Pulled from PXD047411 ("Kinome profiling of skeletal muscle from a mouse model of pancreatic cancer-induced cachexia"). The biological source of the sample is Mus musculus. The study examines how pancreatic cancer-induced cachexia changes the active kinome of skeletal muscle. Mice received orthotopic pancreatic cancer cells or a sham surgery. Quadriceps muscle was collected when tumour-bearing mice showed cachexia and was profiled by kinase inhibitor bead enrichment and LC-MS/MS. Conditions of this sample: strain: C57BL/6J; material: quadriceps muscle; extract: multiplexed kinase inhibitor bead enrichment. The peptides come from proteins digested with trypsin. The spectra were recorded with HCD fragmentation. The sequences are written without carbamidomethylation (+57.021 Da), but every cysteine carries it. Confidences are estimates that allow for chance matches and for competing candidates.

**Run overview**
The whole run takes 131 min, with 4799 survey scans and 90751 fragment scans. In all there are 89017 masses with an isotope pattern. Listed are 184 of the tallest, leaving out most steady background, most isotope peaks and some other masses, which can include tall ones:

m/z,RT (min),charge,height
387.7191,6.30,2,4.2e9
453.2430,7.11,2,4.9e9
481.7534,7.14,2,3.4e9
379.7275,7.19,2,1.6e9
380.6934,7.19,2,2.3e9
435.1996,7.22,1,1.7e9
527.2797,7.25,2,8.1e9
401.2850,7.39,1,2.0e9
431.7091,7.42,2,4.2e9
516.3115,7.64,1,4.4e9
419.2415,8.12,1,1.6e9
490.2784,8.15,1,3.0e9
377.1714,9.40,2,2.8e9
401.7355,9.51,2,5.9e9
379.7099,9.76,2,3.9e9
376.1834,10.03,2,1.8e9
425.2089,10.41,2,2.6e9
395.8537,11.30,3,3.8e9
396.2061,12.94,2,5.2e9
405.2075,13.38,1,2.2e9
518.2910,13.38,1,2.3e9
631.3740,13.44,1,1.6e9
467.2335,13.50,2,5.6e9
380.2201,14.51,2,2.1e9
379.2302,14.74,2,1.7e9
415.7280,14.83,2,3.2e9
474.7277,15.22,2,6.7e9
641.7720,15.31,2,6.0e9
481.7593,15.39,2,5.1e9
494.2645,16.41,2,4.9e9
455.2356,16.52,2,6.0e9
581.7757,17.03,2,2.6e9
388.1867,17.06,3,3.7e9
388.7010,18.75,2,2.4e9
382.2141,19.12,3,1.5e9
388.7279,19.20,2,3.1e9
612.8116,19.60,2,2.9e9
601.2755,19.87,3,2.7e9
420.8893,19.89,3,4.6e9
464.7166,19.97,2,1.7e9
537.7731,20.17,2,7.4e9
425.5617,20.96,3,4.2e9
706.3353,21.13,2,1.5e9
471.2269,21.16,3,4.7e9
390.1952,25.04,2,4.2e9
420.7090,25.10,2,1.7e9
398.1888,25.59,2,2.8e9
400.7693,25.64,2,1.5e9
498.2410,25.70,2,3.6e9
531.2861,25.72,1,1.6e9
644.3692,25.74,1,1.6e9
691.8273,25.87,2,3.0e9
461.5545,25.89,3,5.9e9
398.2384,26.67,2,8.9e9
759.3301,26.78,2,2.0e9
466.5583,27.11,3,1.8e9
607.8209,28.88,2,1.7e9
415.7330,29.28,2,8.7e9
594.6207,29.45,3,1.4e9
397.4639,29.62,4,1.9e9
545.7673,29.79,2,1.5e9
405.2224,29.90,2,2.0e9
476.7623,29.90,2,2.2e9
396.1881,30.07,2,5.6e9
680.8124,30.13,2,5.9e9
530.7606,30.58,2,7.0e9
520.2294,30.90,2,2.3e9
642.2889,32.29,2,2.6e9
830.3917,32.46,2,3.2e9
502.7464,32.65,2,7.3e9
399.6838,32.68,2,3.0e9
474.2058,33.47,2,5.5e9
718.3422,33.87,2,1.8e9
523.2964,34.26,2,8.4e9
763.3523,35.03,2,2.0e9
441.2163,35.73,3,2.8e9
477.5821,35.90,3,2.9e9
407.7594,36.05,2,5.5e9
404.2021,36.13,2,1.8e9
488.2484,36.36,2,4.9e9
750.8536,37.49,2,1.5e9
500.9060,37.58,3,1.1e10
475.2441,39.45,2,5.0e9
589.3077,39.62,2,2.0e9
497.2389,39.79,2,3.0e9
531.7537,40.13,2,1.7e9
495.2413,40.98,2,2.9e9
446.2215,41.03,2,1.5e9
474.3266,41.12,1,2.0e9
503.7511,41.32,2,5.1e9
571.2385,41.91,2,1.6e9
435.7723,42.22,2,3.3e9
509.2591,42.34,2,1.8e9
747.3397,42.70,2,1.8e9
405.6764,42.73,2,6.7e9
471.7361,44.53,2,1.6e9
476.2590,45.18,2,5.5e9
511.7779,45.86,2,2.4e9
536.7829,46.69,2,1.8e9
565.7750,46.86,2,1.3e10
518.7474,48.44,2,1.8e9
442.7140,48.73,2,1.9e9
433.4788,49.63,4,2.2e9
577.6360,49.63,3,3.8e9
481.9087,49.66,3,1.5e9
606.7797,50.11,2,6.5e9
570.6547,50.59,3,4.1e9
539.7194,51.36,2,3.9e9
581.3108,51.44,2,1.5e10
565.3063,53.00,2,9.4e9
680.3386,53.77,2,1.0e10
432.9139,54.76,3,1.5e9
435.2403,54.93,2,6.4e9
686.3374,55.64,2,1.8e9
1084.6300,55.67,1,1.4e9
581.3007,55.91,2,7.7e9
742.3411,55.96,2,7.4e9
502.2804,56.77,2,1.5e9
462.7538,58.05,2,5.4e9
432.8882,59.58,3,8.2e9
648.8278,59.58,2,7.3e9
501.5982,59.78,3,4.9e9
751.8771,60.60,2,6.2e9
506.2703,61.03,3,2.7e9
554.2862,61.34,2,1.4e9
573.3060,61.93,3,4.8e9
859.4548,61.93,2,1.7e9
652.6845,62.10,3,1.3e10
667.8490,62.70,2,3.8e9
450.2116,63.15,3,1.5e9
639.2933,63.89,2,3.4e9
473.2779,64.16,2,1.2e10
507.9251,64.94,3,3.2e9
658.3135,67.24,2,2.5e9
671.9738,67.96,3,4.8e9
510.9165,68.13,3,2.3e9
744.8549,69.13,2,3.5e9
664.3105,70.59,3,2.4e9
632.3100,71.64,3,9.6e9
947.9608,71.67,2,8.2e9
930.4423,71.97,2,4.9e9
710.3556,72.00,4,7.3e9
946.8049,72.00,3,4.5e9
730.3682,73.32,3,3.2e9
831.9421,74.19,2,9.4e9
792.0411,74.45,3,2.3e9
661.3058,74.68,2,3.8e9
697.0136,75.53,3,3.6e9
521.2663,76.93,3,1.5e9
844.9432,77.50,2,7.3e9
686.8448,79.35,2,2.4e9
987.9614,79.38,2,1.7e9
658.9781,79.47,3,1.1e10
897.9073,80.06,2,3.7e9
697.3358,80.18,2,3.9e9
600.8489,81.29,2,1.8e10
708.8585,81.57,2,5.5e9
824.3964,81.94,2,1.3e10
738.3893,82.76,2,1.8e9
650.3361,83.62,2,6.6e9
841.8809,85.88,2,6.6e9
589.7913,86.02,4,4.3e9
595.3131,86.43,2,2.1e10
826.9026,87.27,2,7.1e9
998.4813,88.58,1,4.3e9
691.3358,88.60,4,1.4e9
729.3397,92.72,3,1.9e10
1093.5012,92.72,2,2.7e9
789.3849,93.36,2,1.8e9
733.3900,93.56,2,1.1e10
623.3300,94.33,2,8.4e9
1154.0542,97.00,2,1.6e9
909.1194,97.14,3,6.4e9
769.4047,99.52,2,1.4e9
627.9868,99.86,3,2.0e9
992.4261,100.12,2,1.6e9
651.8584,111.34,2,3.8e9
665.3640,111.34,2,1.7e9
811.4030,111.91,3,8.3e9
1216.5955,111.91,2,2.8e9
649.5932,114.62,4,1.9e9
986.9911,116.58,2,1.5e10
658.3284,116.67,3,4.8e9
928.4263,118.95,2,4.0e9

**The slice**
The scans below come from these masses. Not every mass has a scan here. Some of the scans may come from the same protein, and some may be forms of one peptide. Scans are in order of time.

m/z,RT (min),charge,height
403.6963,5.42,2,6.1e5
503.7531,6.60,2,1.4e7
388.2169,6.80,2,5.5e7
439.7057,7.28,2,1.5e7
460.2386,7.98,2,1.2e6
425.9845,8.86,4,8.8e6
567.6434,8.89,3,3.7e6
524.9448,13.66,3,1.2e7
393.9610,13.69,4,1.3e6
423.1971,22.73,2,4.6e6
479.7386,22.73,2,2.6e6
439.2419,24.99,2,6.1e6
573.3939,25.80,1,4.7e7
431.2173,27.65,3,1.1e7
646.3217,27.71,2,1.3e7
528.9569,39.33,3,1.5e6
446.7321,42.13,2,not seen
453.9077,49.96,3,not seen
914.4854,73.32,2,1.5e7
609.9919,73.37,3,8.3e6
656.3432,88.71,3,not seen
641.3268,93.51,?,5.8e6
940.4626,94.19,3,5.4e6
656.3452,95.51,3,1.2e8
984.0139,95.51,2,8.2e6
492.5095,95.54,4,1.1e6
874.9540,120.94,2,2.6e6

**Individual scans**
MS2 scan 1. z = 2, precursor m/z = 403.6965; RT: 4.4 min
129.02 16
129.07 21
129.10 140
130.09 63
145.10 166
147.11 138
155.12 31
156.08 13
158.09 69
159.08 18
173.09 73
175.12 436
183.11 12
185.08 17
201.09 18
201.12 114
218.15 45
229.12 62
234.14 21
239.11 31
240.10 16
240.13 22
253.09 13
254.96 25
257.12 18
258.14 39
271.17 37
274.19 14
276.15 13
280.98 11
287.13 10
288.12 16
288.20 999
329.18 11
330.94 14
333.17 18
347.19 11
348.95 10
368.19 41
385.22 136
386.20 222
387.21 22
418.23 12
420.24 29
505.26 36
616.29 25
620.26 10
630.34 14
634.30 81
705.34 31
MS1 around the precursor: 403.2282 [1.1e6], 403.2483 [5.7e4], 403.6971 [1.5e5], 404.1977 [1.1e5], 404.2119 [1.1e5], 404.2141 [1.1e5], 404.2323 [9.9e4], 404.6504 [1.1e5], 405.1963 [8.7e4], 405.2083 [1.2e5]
Assigned peaks:
147.11	y1 +K
218.15	y2 +A
347.19	y3 +E
418.23	y4 +A
505.26	y5 +S
634.30	y6 +E
705.34	y7 +A
173.09	b2 +TA
129.10	y1-H2O
130.09	y1-NH3
201.12	y2-NH3
329.18	y3-H2O
616.29	y6-H2O
145.10	a2
288.12	int AES
First choice: TAESAEAK [confident]

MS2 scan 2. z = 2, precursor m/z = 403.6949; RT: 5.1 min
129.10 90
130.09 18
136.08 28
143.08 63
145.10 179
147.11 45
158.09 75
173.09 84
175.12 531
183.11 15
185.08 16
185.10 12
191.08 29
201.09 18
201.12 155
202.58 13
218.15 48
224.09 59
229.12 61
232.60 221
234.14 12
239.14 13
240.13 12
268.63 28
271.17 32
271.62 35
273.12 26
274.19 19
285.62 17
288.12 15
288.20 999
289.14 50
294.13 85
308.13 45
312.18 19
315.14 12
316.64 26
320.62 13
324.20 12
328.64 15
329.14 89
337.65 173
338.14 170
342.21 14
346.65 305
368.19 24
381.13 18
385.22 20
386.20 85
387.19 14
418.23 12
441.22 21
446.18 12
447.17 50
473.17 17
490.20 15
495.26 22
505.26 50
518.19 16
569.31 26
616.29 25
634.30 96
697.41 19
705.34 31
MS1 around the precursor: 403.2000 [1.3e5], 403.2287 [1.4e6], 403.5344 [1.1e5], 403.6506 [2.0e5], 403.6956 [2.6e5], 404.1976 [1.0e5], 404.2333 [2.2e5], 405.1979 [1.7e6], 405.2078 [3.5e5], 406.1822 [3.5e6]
Same precursor as scan 1. The peaks in common include that scan's b2, y1, y2, y4, y5, y6 and y7.
Assigned peaks:
147.11	y1 +K
218.15	y2 +A
418.23	y4 +AE
505.26	y5 +S
634.30	y6 +E
705.34	y7 +A
173.09	b2 +TA
129.10	y1-H2O
130.09	y1-NH3
201.12	y2-NH3
616.29	y6-H2O
145.10	a2
First choice: TAESAEAK [confident]

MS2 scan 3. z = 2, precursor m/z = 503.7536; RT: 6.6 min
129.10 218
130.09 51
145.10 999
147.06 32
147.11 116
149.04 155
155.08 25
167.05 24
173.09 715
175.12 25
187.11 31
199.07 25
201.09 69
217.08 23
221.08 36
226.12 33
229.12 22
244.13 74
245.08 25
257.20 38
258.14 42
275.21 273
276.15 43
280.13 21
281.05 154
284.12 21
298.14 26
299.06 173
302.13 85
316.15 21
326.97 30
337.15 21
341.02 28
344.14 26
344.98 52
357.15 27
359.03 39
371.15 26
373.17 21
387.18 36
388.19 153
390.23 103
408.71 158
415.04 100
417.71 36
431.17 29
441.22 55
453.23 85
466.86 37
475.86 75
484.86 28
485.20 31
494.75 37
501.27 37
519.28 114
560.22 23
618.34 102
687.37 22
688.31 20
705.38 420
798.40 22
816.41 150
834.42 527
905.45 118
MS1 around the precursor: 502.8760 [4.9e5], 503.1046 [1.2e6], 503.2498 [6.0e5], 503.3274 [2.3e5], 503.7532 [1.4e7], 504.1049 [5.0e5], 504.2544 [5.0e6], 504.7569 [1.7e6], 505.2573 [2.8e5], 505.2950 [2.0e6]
Assigned peaks:
147.11	y1 +K
275.21	y2 +K
390.23	y3 +D
519.28	y4 +E
618.34	y5 +V
705.38	y6 +S
834.42	y7 +E
417.71	y7 2+
905.45	y8 +A
453.23	y8 2+
173.09	b2 +TA
302.13	b3 +E
129.10	y1-H2O
130.09	y1-NH3
257.20	y2-H2O
501.27	y4-H2O
687.37	y6-H2O
816.41	y7-H2O
408.71	y7-H2O 2+
155.08	b2-H2O
284.12	b3-H2O
371.15	b4-H2O
145.10	a2
494.75	p-H2O 2+
187.11	int SV
199.07	int ES-H2O
201.09	int AE
217.08	int ES
229.12	int VE
244.13	int DK
245.08	int ED
298.14	int ESV-H2O
316.15	int ESV
344.14	int VED
373.17	int EDK
387.18	int AESV
431.17	int SVED
First choice: TAESVEDKK [confident]

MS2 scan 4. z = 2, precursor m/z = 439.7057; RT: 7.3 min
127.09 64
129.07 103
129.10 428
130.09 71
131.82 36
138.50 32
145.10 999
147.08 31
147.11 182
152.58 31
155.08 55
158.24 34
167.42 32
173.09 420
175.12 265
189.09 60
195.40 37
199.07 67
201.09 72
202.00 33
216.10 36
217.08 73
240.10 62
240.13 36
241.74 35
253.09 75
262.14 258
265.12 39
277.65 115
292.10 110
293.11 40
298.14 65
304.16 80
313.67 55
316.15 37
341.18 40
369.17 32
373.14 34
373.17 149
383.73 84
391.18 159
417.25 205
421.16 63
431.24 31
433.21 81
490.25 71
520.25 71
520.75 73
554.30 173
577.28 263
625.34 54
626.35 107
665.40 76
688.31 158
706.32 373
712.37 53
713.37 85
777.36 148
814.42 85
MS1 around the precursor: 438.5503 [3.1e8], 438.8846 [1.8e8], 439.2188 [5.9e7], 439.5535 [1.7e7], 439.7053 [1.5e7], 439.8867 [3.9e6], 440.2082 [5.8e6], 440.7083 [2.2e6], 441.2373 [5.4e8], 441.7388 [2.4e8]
Relative to scan 3, this peptide measures about 128.10 Da lighter. Recurring here: scan 3's b2 and y1. Moved by the same mass: that scan's y3 to 262.14 (y2 here), y4 to 391.18 (y3 here), y5 to 490.25 (y4 here), y6 to 577.28 (y5 here), y7 to 706.32 (y6 here).
Assigned peaks:
147.11	y1 +K
262.14	y2 +D
391.18	y3 +E
490.25	y4 +V
577.28	y5 +S
706.32	y6 +E
777.36	y7 +A
173.09	b2 +TA
129.10	y1-H2O
130.09	y1-NH3
373.17	y3-H2O
688.31	y6-H2O
155.08	b2-H2O
145.10	a2
189.09	int ES-CO
199.07	int ES-H2O
201.09	int AE
217.08	int ES
298.14	int ESV-H2O
316.15	int ESV
First choice: TAESVEDK [confident]
Likely also present: KEQDTSAHLER, 3+, precursor 438.55. Ions: y1 175.12, y2 304.16, y3 417.25, y4 554.30, y5 625.34, y6 712.37

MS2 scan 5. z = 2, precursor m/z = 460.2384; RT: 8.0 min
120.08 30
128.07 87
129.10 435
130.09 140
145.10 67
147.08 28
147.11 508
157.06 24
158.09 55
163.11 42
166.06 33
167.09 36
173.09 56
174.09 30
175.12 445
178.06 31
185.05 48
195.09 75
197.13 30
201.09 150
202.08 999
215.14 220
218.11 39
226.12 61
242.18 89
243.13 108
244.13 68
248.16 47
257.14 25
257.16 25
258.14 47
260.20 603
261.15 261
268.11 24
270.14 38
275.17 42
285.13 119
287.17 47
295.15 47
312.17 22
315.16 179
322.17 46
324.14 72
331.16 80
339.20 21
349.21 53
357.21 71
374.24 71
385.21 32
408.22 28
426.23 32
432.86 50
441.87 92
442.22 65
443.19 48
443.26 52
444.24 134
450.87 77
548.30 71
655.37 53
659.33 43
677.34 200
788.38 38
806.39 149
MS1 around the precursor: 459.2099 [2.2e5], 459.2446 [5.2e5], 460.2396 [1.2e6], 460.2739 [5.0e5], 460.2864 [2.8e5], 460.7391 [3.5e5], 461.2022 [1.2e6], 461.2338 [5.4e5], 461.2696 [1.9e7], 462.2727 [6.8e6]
Assigned peaks:
147.11	y1 +K
248.16	y2 +T
349.21	y3 +T
548.30	y5 +AQ
677.34	y6 +E
806.39	y7 +E
243.13	b2 +LE
129.10	y1-H2O
130.09	y1-NH3
659.33	y6-H2O
788.38	y7-H2O
215.14	a2
331.16	int QTT
First choice: LEEAQTTK [confident]

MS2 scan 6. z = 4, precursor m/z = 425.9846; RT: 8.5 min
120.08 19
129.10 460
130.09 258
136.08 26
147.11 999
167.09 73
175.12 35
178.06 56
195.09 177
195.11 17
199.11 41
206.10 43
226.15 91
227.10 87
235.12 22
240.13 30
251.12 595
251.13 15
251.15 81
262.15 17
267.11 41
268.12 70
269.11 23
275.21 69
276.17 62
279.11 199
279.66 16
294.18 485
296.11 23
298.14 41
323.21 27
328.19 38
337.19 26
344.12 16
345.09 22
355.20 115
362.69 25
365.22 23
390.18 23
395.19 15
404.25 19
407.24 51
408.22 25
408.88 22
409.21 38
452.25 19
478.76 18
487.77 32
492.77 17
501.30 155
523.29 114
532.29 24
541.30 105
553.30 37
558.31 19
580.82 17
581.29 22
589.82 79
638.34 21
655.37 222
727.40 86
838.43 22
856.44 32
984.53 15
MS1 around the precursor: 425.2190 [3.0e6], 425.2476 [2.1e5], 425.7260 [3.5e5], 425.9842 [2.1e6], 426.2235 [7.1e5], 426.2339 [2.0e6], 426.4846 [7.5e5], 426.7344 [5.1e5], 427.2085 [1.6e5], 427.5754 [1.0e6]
Assigned peaks:
147.11	y1 +K
275.21	y2 +K
404.25	y3 +E
501.30	y4 +P
251.15	y4 2+
727.40	y6 +PE
856.44	y7 +E
984.53	y8 +K
492.77	y8 2+
541.30	y9 2+ +P
589.82	y10 2+ +P
638.34	y11 2+ +P
226.15	b2 +KP
355.20	b3 +E
523.29	b5 +AP
262.15	b5 2+
487.77	b9 2+
129.10	y1-H2O
130.09	y1-NH3
838.43	y7-H2O
532.29	y9-H2O 2+
580.82	y10-H2O 2+
337.19	b3-H2O
408.22	b4-H2O
409.21	b4-NH3
478.76	b9-H2O 2+
195.11	int PP
199.11	int PE-CO
227.10	int PE
298.14	int PEA
323.21	int PPK
395.19	int PEAP
452.25	int PPKE
First choice: KPEAPPPKEPEPEKK [confident]

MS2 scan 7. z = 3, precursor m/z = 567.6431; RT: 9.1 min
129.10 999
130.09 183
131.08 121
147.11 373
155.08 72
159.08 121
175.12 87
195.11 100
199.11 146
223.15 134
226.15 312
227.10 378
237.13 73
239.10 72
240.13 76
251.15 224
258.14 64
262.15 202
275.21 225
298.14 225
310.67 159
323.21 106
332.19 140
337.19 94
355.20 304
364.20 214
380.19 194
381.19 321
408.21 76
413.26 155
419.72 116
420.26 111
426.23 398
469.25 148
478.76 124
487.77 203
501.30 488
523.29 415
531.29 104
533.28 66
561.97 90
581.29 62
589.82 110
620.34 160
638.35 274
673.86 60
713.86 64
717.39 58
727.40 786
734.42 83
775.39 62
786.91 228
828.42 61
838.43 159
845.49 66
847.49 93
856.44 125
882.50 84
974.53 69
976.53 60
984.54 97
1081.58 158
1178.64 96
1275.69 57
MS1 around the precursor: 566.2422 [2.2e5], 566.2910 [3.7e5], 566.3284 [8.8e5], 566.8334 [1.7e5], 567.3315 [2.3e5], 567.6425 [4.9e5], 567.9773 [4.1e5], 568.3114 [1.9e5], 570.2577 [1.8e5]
The same neutral mass as scan 6, at another charge. The peaks in common include scan 6's y1, y2, y4, y6, y7, y8, y10 2+ and y11 2+.
Assigned peaks:
147.11	y1 +K
275.21	y2 +K
501.30	y4 +PE
727.40	y6 +PE
364.20	y6 2+
856.44	y7 +E
984.54	y8 +K
1081.58	y9 +P
1178.64	y10 +P
589.82	y10 2+
1275.69	y11 +P
638.35	y11 2+
673.86	y12 2+ +A
786.91	y14 2+ +PE
226.15	b2 +KP
355.20	b3 +E
426.23	b4 +A
523.29	b5 +P
262.15	b5 2+
620.34	b6 +P
310.67	b6 2+
717.39	b7 +P
845.49	b8 +K
974.53	b9 +E
487.77	b9 2+
713.86	b13 2+
129.10	y1-H2O
130.09	y1-NH3
838.43	y7-H2O
419.72	y7-H2O 2+
337.19	b3-H2O
478.76	b9-H2O 2+
561.97	p-NH3 3+
195.11	int PP
199.11	int PE-CO
227.10	int PE
240.13	int KE-H2O
258.14	int KE
298.14	int PEA
323.21	int PPK
420.26	int PPPK
581.29	int PKEPE
First choice: KPEAPPPKEPEPEKK [confident]

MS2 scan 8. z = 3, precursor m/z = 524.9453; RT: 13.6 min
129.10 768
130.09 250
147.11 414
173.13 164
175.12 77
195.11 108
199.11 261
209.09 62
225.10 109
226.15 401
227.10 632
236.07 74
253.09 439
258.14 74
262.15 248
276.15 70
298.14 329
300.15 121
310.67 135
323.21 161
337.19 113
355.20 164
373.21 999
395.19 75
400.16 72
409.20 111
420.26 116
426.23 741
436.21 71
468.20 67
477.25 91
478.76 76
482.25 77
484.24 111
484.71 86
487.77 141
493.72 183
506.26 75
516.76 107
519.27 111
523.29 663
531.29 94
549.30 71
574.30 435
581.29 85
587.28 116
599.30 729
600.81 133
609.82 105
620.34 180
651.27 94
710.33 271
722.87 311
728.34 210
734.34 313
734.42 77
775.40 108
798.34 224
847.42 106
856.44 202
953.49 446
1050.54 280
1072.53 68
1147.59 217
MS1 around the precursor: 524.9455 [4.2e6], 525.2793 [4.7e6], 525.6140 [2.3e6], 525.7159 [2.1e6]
Relative to scan 7, the neutral mass is about 128.09 Da lighter. Recurring here: scan 7's b3, b4, b5, b5 2+, b6, b6 2+, b9 2+ and y1. Moved by the same mass, divided by the ion's charge: scan 7's y4 to 373.21 (y3 here), y6 to 599.30 (y5 here), y6 2+ to 300.15 (y5 2+ here), y7 to 728.34 (y6 here), y8 to 856.44 (y7 here).
Assigned peaks:
147.11	y1 +K
276.15	y2 +E
373.21	y3 +P
599.30	y5 +PE
300.15	y5 2+
728.34	y6 +E
856.44	y7 +K
953.49	y8 +P
477.25	y8 2+
1050.54	y9 +P
1147.59	y10 +P
574.30	y10 2+
609.82	y11 2+ +A
722.87	y13 2+ +PE
482.25	y13 3+
226.15	b2 +KP
355.20	b3 +E
426.23	b4 +A
523.29	b5 +P
262.15	b5 2+
620.34	b6 +P
310.67	b6 2+
487.77	b9 2+ +PKE
600.81	b11 2+ +PE
129.10	y1-H2O
130.09	y1-NH3
258.14	y2-H2O
484.24	y4-H2O
581.29	y5-H2O
710.33	y6-H2O
337.19	b3-H2O
409.20	b4-NH3
506.26	b5-NH3
478.76	b9-H2O 2+
519.27	p-NH3 3+
195.11	int PP
199.11	int PE-CO
209.09	int PE-H2O
227.10	int PE
298.14	int PEA
323.21	int PPK
395.19	int PEAP
420.26	int PPPK
549.30	int PPPKE
First choice: KPEAPPPKEPEPEK [confident]

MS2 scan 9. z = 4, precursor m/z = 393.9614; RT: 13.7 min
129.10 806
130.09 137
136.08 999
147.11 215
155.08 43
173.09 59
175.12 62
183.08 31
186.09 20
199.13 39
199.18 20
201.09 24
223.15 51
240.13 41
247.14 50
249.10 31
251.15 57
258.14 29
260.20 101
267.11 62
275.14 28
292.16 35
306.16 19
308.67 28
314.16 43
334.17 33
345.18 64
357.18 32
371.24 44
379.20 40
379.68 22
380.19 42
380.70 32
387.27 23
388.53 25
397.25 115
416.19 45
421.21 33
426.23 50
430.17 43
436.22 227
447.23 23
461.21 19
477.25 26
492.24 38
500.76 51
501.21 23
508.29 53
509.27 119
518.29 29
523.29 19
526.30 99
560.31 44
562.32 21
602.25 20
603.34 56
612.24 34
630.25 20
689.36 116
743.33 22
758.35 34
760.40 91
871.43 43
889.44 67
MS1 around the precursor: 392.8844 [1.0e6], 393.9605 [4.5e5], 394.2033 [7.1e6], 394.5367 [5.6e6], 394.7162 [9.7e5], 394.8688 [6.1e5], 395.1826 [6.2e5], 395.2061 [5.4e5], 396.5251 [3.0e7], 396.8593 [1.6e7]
Same neutral mass as scan 8, in a different charge state and at about the same time. The peaks in common include scan 8's b4, b5, y1 and y8 2+.
Assigned peaks:
147.11	y1 +K
477.25	y8 2+
426.23	b4
523.29	b5 +P
129.10	y1-H2O
130.09	y1-NH3
258.14	y2-H2O
First choice: KPEAPPPKEPEPEK [fairly confident]
Likely also present: YKEAYEHIK, 3+, precursor 394.20. Ions: y2 260.20, b2 292.16, y3 397.25, b3 421.21, y4 526.30, y5 689.36, y6 760.40, y7 889.44

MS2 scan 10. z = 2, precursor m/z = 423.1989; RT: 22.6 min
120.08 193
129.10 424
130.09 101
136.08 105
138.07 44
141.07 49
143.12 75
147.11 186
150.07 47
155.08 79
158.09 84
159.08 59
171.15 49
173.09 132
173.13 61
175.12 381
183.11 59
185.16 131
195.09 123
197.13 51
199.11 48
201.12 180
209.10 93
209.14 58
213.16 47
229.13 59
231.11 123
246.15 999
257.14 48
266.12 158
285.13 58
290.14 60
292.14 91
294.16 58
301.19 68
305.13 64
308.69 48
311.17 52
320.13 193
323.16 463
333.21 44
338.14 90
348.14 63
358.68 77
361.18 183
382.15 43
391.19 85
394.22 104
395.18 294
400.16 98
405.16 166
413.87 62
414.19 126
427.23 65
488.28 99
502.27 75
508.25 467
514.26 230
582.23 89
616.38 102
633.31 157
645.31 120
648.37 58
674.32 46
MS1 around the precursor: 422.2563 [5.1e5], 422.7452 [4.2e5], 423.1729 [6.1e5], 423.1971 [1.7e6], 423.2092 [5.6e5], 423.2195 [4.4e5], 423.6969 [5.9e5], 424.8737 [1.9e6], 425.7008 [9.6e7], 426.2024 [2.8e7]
Assigned peaks:
175.12	y1 +R
246.15	y2 +A
361.18	y3 +D
508.25	y4 +F
645.31	y5 +H
323.16	y5 2+
358.68	y6 2+ +A
338.14	b3 +EAH
158.09	y1-NH3
229.13	y2-NH3
320.13	b3-H2O
582.23	b5-H2O
173.09	a2
414.19	p-H2O 2+
209.10	int AH
257.14	int HF-CO
285.13	int HF
400.16	int HFD
120.08	Imm-F
First choice: EAHFDAR [confident]

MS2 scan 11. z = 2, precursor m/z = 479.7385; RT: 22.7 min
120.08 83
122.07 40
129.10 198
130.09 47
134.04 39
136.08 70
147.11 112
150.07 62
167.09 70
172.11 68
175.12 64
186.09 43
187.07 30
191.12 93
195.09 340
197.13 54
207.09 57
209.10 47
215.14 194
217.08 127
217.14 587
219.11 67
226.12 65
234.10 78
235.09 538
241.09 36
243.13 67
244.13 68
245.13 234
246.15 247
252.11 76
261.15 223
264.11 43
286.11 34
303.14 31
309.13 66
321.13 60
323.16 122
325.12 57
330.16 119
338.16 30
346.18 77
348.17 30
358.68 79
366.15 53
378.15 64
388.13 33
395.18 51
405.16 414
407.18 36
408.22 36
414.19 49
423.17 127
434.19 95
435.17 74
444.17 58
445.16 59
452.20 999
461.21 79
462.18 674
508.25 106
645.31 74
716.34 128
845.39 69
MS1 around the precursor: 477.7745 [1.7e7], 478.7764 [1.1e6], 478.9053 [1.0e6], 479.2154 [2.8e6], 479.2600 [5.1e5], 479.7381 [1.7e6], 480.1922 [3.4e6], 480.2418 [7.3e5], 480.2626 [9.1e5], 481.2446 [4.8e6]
Against scan 10, this peptide measures about 113.08 Da heavier. The two peak together, so the shorter may have broken off the longer in the ion source. Recurring here: that scan's y1, y2, y4, y5, y5 2+ and y6 2+.
Assigned peaks:
175.12	y1 +R
246.15	y2 +A
508.25	y4 +FD
645.31	y5 +H
323.16	y5 2+
716.34	y6 +A
358.68	y6 2+
845.39	y7 +E
243.13	b2 +IE
226.12	b4 2+ +AH
414.19	y7-H2O 2+
215.14	a2
120.08	Imm-F
First choice: IEAHFDAR [confident]

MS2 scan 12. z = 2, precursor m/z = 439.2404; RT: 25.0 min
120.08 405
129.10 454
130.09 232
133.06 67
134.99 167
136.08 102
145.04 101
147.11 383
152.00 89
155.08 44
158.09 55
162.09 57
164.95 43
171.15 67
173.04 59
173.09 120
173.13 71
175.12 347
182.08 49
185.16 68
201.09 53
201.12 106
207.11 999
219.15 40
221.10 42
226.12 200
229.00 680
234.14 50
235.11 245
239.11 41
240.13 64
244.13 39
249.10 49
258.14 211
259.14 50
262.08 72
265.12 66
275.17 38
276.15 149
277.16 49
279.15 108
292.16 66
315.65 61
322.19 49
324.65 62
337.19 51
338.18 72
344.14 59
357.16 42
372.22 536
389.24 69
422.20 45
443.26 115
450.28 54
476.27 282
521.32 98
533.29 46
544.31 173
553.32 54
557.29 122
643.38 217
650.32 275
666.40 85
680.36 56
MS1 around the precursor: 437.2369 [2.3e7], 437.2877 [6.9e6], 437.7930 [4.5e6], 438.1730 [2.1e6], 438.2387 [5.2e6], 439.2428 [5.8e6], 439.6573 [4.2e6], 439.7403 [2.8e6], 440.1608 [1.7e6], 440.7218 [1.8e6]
Assigned peaks:
147.11	y1 +K
275.17	y2 +Q
372.22	y3 +P
443.26	y4 +A
544.31	y5 +T
643.38	y6 +V
235.11	b2 +SF
129.10	y1-H2O
130.09	y1-NH3
258.14	y2-NH3
207.11	a2
120.08	Imm-F
First choice: SFVTAPQK [confident]

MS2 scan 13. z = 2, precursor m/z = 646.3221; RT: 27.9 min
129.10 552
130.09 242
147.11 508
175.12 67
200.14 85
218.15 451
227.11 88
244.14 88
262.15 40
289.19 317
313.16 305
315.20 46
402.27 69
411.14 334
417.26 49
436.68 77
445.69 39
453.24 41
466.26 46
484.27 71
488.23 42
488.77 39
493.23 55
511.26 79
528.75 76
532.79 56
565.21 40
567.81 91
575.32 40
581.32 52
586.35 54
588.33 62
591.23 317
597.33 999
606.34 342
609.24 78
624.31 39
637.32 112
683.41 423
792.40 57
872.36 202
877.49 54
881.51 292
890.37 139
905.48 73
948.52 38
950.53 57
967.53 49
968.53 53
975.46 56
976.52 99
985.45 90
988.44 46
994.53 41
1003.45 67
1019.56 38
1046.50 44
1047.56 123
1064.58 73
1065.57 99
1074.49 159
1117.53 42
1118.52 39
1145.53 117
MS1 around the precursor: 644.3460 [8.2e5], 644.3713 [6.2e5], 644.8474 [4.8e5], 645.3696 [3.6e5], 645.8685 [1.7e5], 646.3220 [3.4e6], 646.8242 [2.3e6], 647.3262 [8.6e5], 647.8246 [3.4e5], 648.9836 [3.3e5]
Assigned peaks:
147.11	y1 +K
218.15	y2 +A
289.19	y3 +A
402.27	y4 +I
586.35	y6 +PS
683.41	y7 +P
881.51	y9 +PT
244.14	b2 +SR
411.14	b3 +S[Phospho]
609.24	b5 +PT
890.37	b8 +PPS
445.69	b8 2+
1003.45	b9 +I
1074.49	b10 +A
1145.53	b11 +A
129.10	y1-H2O
130.09	y1-NH3
200.14	y2-H2O
950.53	y10-H3PO4
227.11	b2-NH3
313.16	b3-H3PO4
511.26	b5-H3PO4
591.23	b5-H2O
792.40	b8-H3PO4
872.36	b8-H2O
436.68	b8-H2O 2+
905.48	b9-H3PO4
985.45	b9-H2O
453.24	b9-H3PO4 2+
493.23	b9-H2O 2+
976.52	b10-H3PO4
528.75	b10-H2O 2+
1047.56	b11-H3PO4
975.46	a9
1046.50	a10
1117.53	a11
597.33	p-H3PO4 2+
637.32	p-H2O 2+
466.26	int PPSIA
First choice: SRS[Phospho]PTPPSIAAK [confident]

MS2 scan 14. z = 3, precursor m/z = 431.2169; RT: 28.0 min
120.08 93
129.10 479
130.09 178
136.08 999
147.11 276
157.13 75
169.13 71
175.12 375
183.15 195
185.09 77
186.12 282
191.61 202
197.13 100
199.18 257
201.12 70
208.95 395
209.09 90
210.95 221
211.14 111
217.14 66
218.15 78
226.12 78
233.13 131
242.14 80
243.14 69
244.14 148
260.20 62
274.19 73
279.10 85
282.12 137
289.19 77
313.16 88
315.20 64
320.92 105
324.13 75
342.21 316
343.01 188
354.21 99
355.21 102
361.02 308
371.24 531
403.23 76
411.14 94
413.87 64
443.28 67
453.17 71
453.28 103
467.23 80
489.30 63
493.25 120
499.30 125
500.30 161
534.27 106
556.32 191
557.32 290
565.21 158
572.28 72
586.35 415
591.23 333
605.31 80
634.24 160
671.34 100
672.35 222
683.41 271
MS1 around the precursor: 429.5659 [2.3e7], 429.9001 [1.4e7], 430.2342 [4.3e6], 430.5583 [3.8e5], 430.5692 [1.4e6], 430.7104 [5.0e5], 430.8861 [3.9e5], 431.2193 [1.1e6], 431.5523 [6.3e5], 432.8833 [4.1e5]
The same neutral mass as scan 13, in a different charge state and at about the same time. Shared peaks include scan 13's b2, b3, y1, y2, y3, y6 and y7.
Assigned peaks:
147.11	y1 +K
218.15	y2 +A
289.19	y3 +A
489.30	y5 +SI
586.35	y6 +P
683.41	y7 +P
342.21	y7 2+
244.14	b2 +SR
411.14	b3 +S[Phospho]
129.10	y1-H2O
130.09	y1-NH3
201.12	y2-NH3
313.16	b3-H3PO4
591.23	b5-H2O
First choice: SRS[Phospho]PTPPSIAAK [fairly confident] or S[Phospho]RSPTPPSIAAK [doubtful]
The peaks do not settle the modification site.

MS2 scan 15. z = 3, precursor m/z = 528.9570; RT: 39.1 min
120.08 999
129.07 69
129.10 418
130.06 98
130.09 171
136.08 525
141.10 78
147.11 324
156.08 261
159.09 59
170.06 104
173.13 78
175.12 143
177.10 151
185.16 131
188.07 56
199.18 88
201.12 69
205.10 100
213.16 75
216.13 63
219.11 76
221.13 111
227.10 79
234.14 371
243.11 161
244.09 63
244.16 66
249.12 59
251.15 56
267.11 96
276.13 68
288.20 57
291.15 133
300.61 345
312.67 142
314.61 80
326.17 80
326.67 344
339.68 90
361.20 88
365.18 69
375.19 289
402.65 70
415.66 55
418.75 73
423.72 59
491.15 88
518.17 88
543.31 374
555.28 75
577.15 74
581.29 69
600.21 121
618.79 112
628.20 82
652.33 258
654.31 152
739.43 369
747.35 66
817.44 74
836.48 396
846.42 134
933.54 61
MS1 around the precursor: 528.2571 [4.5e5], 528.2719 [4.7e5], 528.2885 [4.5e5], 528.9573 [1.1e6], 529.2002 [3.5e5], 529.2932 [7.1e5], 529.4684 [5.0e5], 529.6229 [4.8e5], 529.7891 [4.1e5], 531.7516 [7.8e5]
Assigned peaks:
147.11	y1 +K
543.31	y5
739.43	y7 +PV
836.48	y8 +P
418.75	y8 2+
933.54	y9 +P
555.28	b5
652.33	b6 +P
326.67	b6 2+
375.19	b7 2+ +P
423.72	b8 2+ +P
129.10	y1-H2O
130.09	y1-NH3
201.12	y2-NH3
326.17	int VPE
First choice: PKEEAPPPPVPEVAK [fairly confident]

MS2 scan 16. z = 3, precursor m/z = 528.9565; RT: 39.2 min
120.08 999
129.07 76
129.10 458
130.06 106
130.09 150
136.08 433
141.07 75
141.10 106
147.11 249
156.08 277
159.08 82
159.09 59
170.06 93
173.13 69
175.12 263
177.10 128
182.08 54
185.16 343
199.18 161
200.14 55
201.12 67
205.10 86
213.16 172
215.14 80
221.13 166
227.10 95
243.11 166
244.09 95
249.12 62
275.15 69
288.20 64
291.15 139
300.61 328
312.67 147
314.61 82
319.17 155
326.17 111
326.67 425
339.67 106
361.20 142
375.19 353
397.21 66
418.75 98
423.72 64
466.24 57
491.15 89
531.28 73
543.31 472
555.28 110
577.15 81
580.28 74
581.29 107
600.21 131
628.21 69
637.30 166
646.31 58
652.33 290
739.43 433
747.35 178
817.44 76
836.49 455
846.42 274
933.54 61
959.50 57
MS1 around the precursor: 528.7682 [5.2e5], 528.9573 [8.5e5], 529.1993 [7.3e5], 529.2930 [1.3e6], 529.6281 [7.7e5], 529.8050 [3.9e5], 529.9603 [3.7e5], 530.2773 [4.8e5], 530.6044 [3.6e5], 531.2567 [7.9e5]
Same precursor as scan 15 and at about the same time. Shared peaks include that scan's b7 2+, b8 2+, y1, y5, y7, y8, y8 2+ and y9.
Assigned peaks:
147.11	y1 +K
543.31	y5
739.43	y7 +PV
836.49	y8 +P
418.75	y8 2+
933.54	y9 +P
555.28	b5
652.33	b6 +P
326.67	b6 2+
375.19	b7 2+ +P
423.72	b8 2+ +P
129.10	y1-H2O
130.09	y1-NH3
200.14	y2-H2O
201.12	y2-NH3
326.17	int VPE
397.21	int PEVA
First choice: PKEEAPPPPVPEVAK [fairly confident]

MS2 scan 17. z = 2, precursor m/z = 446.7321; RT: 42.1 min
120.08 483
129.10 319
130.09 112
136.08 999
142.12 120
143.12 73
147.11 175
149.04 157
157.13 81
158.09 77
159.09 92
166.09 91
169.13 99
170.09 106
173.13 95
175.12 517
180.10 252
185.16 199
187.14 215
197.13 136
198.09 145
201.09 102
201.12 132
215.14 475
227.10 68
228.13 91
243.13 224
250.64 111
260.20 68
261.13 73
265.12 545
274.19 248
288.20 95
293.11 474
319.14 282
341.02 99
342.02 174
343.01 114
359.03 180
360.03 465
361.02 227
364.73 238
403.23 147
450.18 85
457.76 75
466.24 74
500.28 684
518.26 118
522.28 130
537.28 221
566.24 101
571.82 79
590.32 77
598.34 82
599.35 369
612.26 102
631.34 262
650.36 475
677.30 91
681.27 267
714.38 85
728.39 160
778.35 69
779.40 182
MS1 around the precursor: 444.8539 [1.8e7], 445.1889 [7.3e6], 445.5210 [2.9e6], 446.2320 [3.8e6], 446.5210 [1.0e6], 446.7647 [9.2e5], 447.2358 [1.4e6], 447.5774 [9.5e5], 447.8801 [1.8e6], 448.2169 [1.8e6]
Assigned peaks:
175.12	y1 +R
274.19	y2 +V
403.23	y3 +E
500.28	y4 +P
250.64	y4 2+
599.35	y5 +V
728.39	y6 +E
293.11	b2 +YE
158.09	y1-NH3
265.12	a2
136.08	Imm-Y
First choice: YEVPEVR with an M+1 precursor [confident]

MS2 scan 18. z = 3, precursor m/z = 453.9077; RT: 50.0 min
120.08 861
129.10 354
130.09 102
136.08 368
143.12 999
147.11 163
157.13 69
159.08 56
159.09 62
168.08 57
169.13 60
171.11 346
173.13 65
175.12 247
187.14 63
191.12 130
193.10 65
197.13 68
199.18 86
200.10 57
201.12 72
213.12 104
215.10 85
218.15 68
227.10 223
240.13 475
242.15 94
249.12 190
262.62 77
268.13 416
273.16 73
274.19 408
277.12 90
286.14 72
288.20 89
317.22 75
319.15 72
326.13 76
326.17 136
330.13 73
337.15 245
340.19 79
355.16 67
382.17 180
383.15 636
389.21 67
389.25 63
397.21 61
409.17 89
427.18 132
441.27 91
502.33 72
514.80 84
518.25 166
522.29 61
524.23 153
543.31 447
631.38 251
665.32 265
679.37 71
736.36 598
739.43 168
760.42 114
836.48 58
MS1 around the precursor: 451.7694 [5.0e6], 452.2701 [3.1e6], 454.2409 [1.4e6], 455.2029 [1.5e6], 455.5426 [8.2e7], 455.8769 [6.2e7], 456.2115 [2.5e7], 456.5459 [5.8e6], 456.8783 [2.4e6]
Compared with scan 16, the neutral mass is about 225.15 Da lighter. Recurring here: scan 16's y1, y5, y7 and y8. Shifted by that mass: that scan's b5 to 330.13 (b3 here), b6 to 427.18 (b4 here).
Assigned peaks:
147.11	y1 +K
218.15	y2 +A
317.22	y3 +V
543.31	y5 +PE
739.43	y7 +PV
836.48	y8 +P
330.13	b3 +EEA
427.18	b4 +P
524.23	b5 +P
129.10	y1-H2O
130.09	y1-NH3
201.12	y2-NH3
409.17	b4-H2O
First choice: EEAPPPPVPEVAK [fairly confident]

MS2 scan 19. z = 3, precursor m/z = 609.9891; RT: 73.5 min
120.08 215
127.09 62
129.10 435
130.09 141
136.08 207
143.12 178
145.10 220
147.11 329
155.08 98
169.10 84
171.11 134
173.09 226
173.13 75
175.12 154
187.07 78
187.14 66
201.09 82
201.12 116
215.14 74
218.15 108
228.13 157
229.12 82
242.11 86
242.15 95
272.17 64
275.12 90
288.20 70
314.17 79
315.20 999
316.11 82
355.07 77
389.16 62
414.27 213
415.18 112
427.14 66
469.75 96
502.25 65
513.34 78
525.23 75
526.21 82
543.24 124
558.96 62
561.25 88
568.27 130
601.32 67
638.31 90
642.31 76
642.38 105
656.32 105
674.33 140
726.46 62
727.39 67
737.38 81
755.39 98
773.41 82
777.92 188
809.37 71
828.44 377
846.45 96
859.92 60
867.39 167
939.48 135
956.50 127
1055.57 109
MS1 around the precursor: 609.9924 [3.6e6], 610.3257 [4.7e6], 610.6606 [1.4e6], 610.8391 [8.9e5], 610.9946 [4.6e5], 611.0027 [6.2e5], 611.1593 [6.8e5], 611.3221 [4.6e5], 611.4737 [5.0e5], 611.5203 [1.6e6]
Assigned peaks:
147.11	y1 +K
218.15	y2 +A
315.20	y3 +P
414.27	y4 +V
513.34	y5 +V
642.38	y6 +E
828.44	y8 +GE
956.50	y9 +Q
1055.57	y10 +V
173.09	b2 +AT
561.25	b6
674.33	b7 +L
773.41	b8 +V
129.10	y1-H2O
130.09	y1-NH3
201.12	y2-NH3
939.48	y9-NH3
469.75	y9-H2O 2+
155.08	b2-H2O
242.11	b3-H2O
543.24	b6-H2O
656.32	b7-H2O
755.39	b8-H2O
145.10	a2
169.10	int PA
187.07	int GE
201.09	int AE
228.13	int VQ
229.12	int EV
314.17	int AEL
316.11	int GEE
389.16	int STAE
415.18	int GEEV
First choice: ATSTAELVVQGEEVVPAK [confident]

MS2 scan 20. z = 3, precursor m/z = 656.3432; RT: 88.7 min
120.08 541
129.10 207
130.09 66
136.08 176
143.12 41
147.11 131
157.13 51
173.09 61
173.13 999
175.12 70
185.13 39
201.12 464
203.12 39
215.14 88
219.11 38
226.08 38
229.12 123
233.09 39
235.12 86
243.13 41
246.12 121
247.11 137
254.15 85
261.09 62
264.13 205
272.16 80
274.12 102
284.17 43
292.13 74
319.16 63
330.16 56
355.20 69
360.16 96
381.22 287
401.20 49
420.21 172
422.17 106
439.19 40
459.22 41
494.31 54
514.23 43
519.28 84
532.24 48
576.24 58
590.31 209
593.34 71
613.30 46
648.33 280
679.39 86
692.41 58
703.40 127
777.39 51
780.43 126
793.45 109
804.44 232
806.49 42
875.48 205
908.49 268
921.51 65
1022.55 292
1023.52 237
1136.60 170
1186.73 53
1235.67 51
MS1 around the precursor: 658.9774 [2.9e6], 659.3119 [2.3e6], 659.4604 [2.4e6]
Assigned peaks:
147.11	y1 +K
284.17	y2 +H
381.22	y3 +P
494.31	y4 +L
679.39	y6 +GQ
780.43	y7 +T
908.49	y9 +GA
1023.52	y10 +D
1136.60	y11 +I
1235.67	y12 +V
201.12	b2 +SI
272.16	b3 +A
129.10	y1-H2O
130.09	y1-NH3
254.15	b3-H2O
355.20	b4-H2O
173.13	a2
330.16	int TVE
360.16	int VEM
401.20	int ATVE
459.22	int VEMV
First choice: SIATVEMVIDGATGQLPHK [confident]

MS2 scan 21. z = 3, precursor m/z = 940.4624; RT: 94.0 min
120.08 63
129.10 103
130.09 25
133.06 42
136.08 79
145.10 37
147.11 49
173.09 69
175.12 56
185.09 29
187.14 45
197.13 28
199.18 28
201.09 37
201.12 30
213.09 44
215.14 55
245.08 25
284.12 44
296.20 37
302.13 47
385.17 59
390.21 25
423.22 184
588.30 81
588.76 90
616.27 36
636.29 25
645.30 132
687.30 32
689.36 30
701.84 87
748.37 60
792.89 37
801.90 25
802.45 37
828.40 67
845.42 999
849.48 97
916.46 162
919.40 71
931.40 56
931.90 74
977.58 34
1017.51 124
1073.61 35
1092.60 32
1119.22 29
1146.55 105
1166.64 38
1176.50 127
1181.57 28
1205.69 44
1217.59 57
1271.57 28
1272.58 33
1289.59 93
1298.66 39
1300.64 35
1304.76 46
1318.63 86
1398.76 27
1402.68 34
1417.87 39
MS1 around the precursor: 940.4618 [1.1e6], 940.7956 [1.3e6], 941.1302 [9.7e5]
Assigned peaks:
175.12	y1 +R
390.21	y3 +SQ
748.37	y6 +PNF
845.42	y7 +P
423.22	y7 2+
916.46	y8 +A
1017.51	y9 +T
1146.55	y10 +E
1217.59	y11 +A
1318.63	y12 +T
173.09	b2 +AT
616.27	b7
687.30	b8 +A
1176.50	b13
1289.59	b14 +L
1402.68	b15 +L
828.40	y7-NH3
1271.57	b14-H2O
145.10	a2
201.09	int AE
201.12	int VT
284.12	int TAE-H2O
302.13	int TAE
120.08	Imm-F
1272.58	b14-H2O isotope
First choice: ATNGSGQATSTAELLVTAETAPPNFSQR [confident]

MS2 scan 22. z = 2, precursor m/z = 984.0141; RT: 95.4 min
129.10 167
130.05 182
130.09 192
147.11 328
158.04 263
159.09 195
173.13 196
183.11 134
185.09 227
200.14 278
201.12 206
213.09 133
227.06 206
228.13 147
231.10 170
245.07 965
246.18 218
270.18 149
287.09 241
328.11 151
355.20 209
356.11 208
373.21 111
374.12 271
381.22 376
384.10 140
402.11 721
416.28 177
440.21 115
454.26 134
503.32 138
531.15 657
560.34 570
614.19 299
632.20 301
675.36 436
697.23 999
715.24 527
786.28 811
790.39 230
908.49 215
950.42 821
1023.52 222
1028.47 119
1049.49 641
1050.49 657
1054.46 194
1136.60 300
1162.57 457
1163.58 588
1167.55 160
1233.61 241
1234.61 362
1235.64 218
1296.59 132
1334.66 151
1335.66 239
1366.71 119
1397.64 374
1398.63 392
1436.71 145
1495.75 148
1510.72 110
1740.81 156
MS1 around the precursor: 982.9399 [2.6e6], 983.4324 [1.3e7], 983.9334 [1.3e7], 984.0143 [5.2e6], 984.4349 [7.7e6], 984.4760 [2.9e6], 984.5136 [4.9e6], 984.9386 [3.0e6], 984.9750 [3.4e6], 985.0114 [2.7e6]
The same neutral mass as scan 20, at another charge, but 7 min later. Recurring here: that scan's b2, y1, y3, y9, y10 and y11.
Assigned peaks:
147.11	y1 +K
381.22	y3 +PH
908.49	y9
1023.52	y10 +D
1136.60	y11 +I
1366.71	y13 +MV
1495.75	y14 +E
201.12	b2 +SI
373.21	b4 +AT
129.10	y1-H2O
130.09	y1-NH3
183.11	b2-H2O
355.20	b4-H2O
454.26	b5-H2O
173.13	a2
First choice: SIATVEMVIDGATGQLPHK [fairly confident]
Likely also present: QVTEITEIEEEYEISR, 2+, precursor 984.47. Ions: b2 228.13, y8 1054.46, y9 1167.55, y10 1296.59, y11 1397.64, y12 1510.72, y14 1740.81

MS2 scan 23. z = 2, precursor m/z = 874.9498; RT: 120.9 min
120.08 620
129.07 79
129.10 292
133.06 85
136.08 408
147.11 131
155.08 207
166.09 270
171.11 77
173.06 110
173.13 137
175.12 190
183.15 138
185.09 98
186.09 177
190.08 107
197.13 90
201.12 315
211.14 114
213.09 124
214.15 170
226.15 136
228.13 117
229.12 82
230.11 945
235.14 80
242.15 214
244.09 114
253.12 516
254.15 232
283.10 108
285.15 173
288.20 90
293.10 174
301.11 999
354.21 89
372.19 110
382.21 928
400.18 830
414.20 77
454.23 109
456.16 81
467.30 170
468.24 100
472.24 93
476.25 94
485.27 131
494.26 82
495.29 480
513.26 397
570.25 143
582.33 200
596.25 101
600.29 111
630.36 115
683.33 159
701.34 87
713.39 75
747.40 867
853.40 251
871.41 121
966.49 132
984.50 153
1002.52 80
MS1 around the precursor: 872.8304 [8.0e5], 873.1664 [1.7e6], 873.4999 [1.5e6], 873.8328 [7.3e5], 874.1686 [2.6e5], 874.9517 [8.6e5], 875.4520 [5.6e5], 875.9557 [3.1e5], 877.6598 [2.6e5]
Assigned peaks:
166.09	y1 +F
253.12	y2 +S
494.26	y4 +QI
747.40	y7 +PGV
173.06	b2 +DG
301.11	b3 +Q
400.18	b4 +V
513.26	b5 +I
600.29	b6 +S
701.34	b7 +T
476.25	y4-H2O
283.10	b3-H2O
683.33	b7-H2O
871.41	b9-H2O
984.50	b10-H2O
372.19	a4
485.27	a5
254.15	int PGV
285.15	int GQV
382.21	int PGVQ
495.29	int PGVQI
120.08	Imm-F
First choice: DGQVISTSTLPGVQISF [confident]

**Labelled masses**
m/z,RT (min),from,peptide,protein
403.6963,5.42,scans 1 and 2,TAESAEAK,a variant or close relative of Ttn
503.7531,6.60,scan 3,TAESVEDKK,a variant or close relative of Ttn
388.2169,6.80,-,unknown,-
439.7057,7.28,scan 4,TAESVEDK,a variant or close relative of Ttn
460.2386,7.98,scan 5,LEEAQTTK,a variant or close relative of Ttn
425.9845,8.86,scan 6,KPEAPPPKEPEPEKK,a variant or close relative of Ttn
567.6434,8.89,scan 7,KPEAPPPKEPEPEKK,a variant or close relative of Ttn
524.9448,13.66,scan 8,KPEAPPPKEPEPEK,a variant or close relative of Ttn
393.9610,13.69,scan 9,KPEAPPPKEPEPEK,a variant or close relative of Ttn
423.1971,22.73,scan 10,EAHFDAR,Ttn
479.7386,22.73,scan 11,IEAHFDAR,Ttn
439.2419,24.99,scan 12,SFVTAPQK,a variant or close relative of Ttn
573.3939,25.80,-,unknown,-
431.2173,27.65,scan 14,SRS[Phospho]PTPPSIAAK (site uncertain),Ttn
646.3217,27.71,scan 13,SRS[Phospho]PTPPSIAAK,Ttn
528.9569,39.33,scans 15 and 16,PKEEAPPPPVPEVAK,a variant or close relative of Ttn
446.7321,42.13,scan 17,YEVPEVR with an M+1 precursor,a variant or close relative of Ttn
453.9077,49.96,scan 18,EEAPPPPVPEVAK,a variant or close relative of Ttn
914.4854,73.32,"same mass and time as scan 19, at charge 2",ATSTAELVVQGEEVVPAK,Ttn
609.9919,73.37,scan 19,ATSTAELVVQGEEVVPAK,Ttn
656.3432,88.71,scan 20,SIATVEMVIDGATGQLPHK,Ttn
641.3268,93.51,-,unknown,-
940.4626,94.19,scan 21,ATNGSGQATSTAELLVTAETAPPNFSQR,Ttn
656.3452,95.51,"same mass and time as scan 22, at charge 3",SIATVEMVIDGATGQLPHK,Ttn
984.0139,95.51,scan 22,SIATVEMVIDGATGQLPHK,Ttn
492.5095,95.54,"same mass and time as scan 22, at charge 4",SIATVEMVIDGATGQLPHK,Ttn
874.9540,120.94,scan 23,DGQVISTSTLPGVQISF,Ttn

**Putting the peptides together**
- Scans 1, 2, 3, 4, 5, 6, 7, 8, 9, 10, 11, 12, 13, 14, 15, 16, 17, 18, 19, 20, 21, 22 and 23: 17 peptides of Titin (Ttn, A2ASS6) or of its close relatives.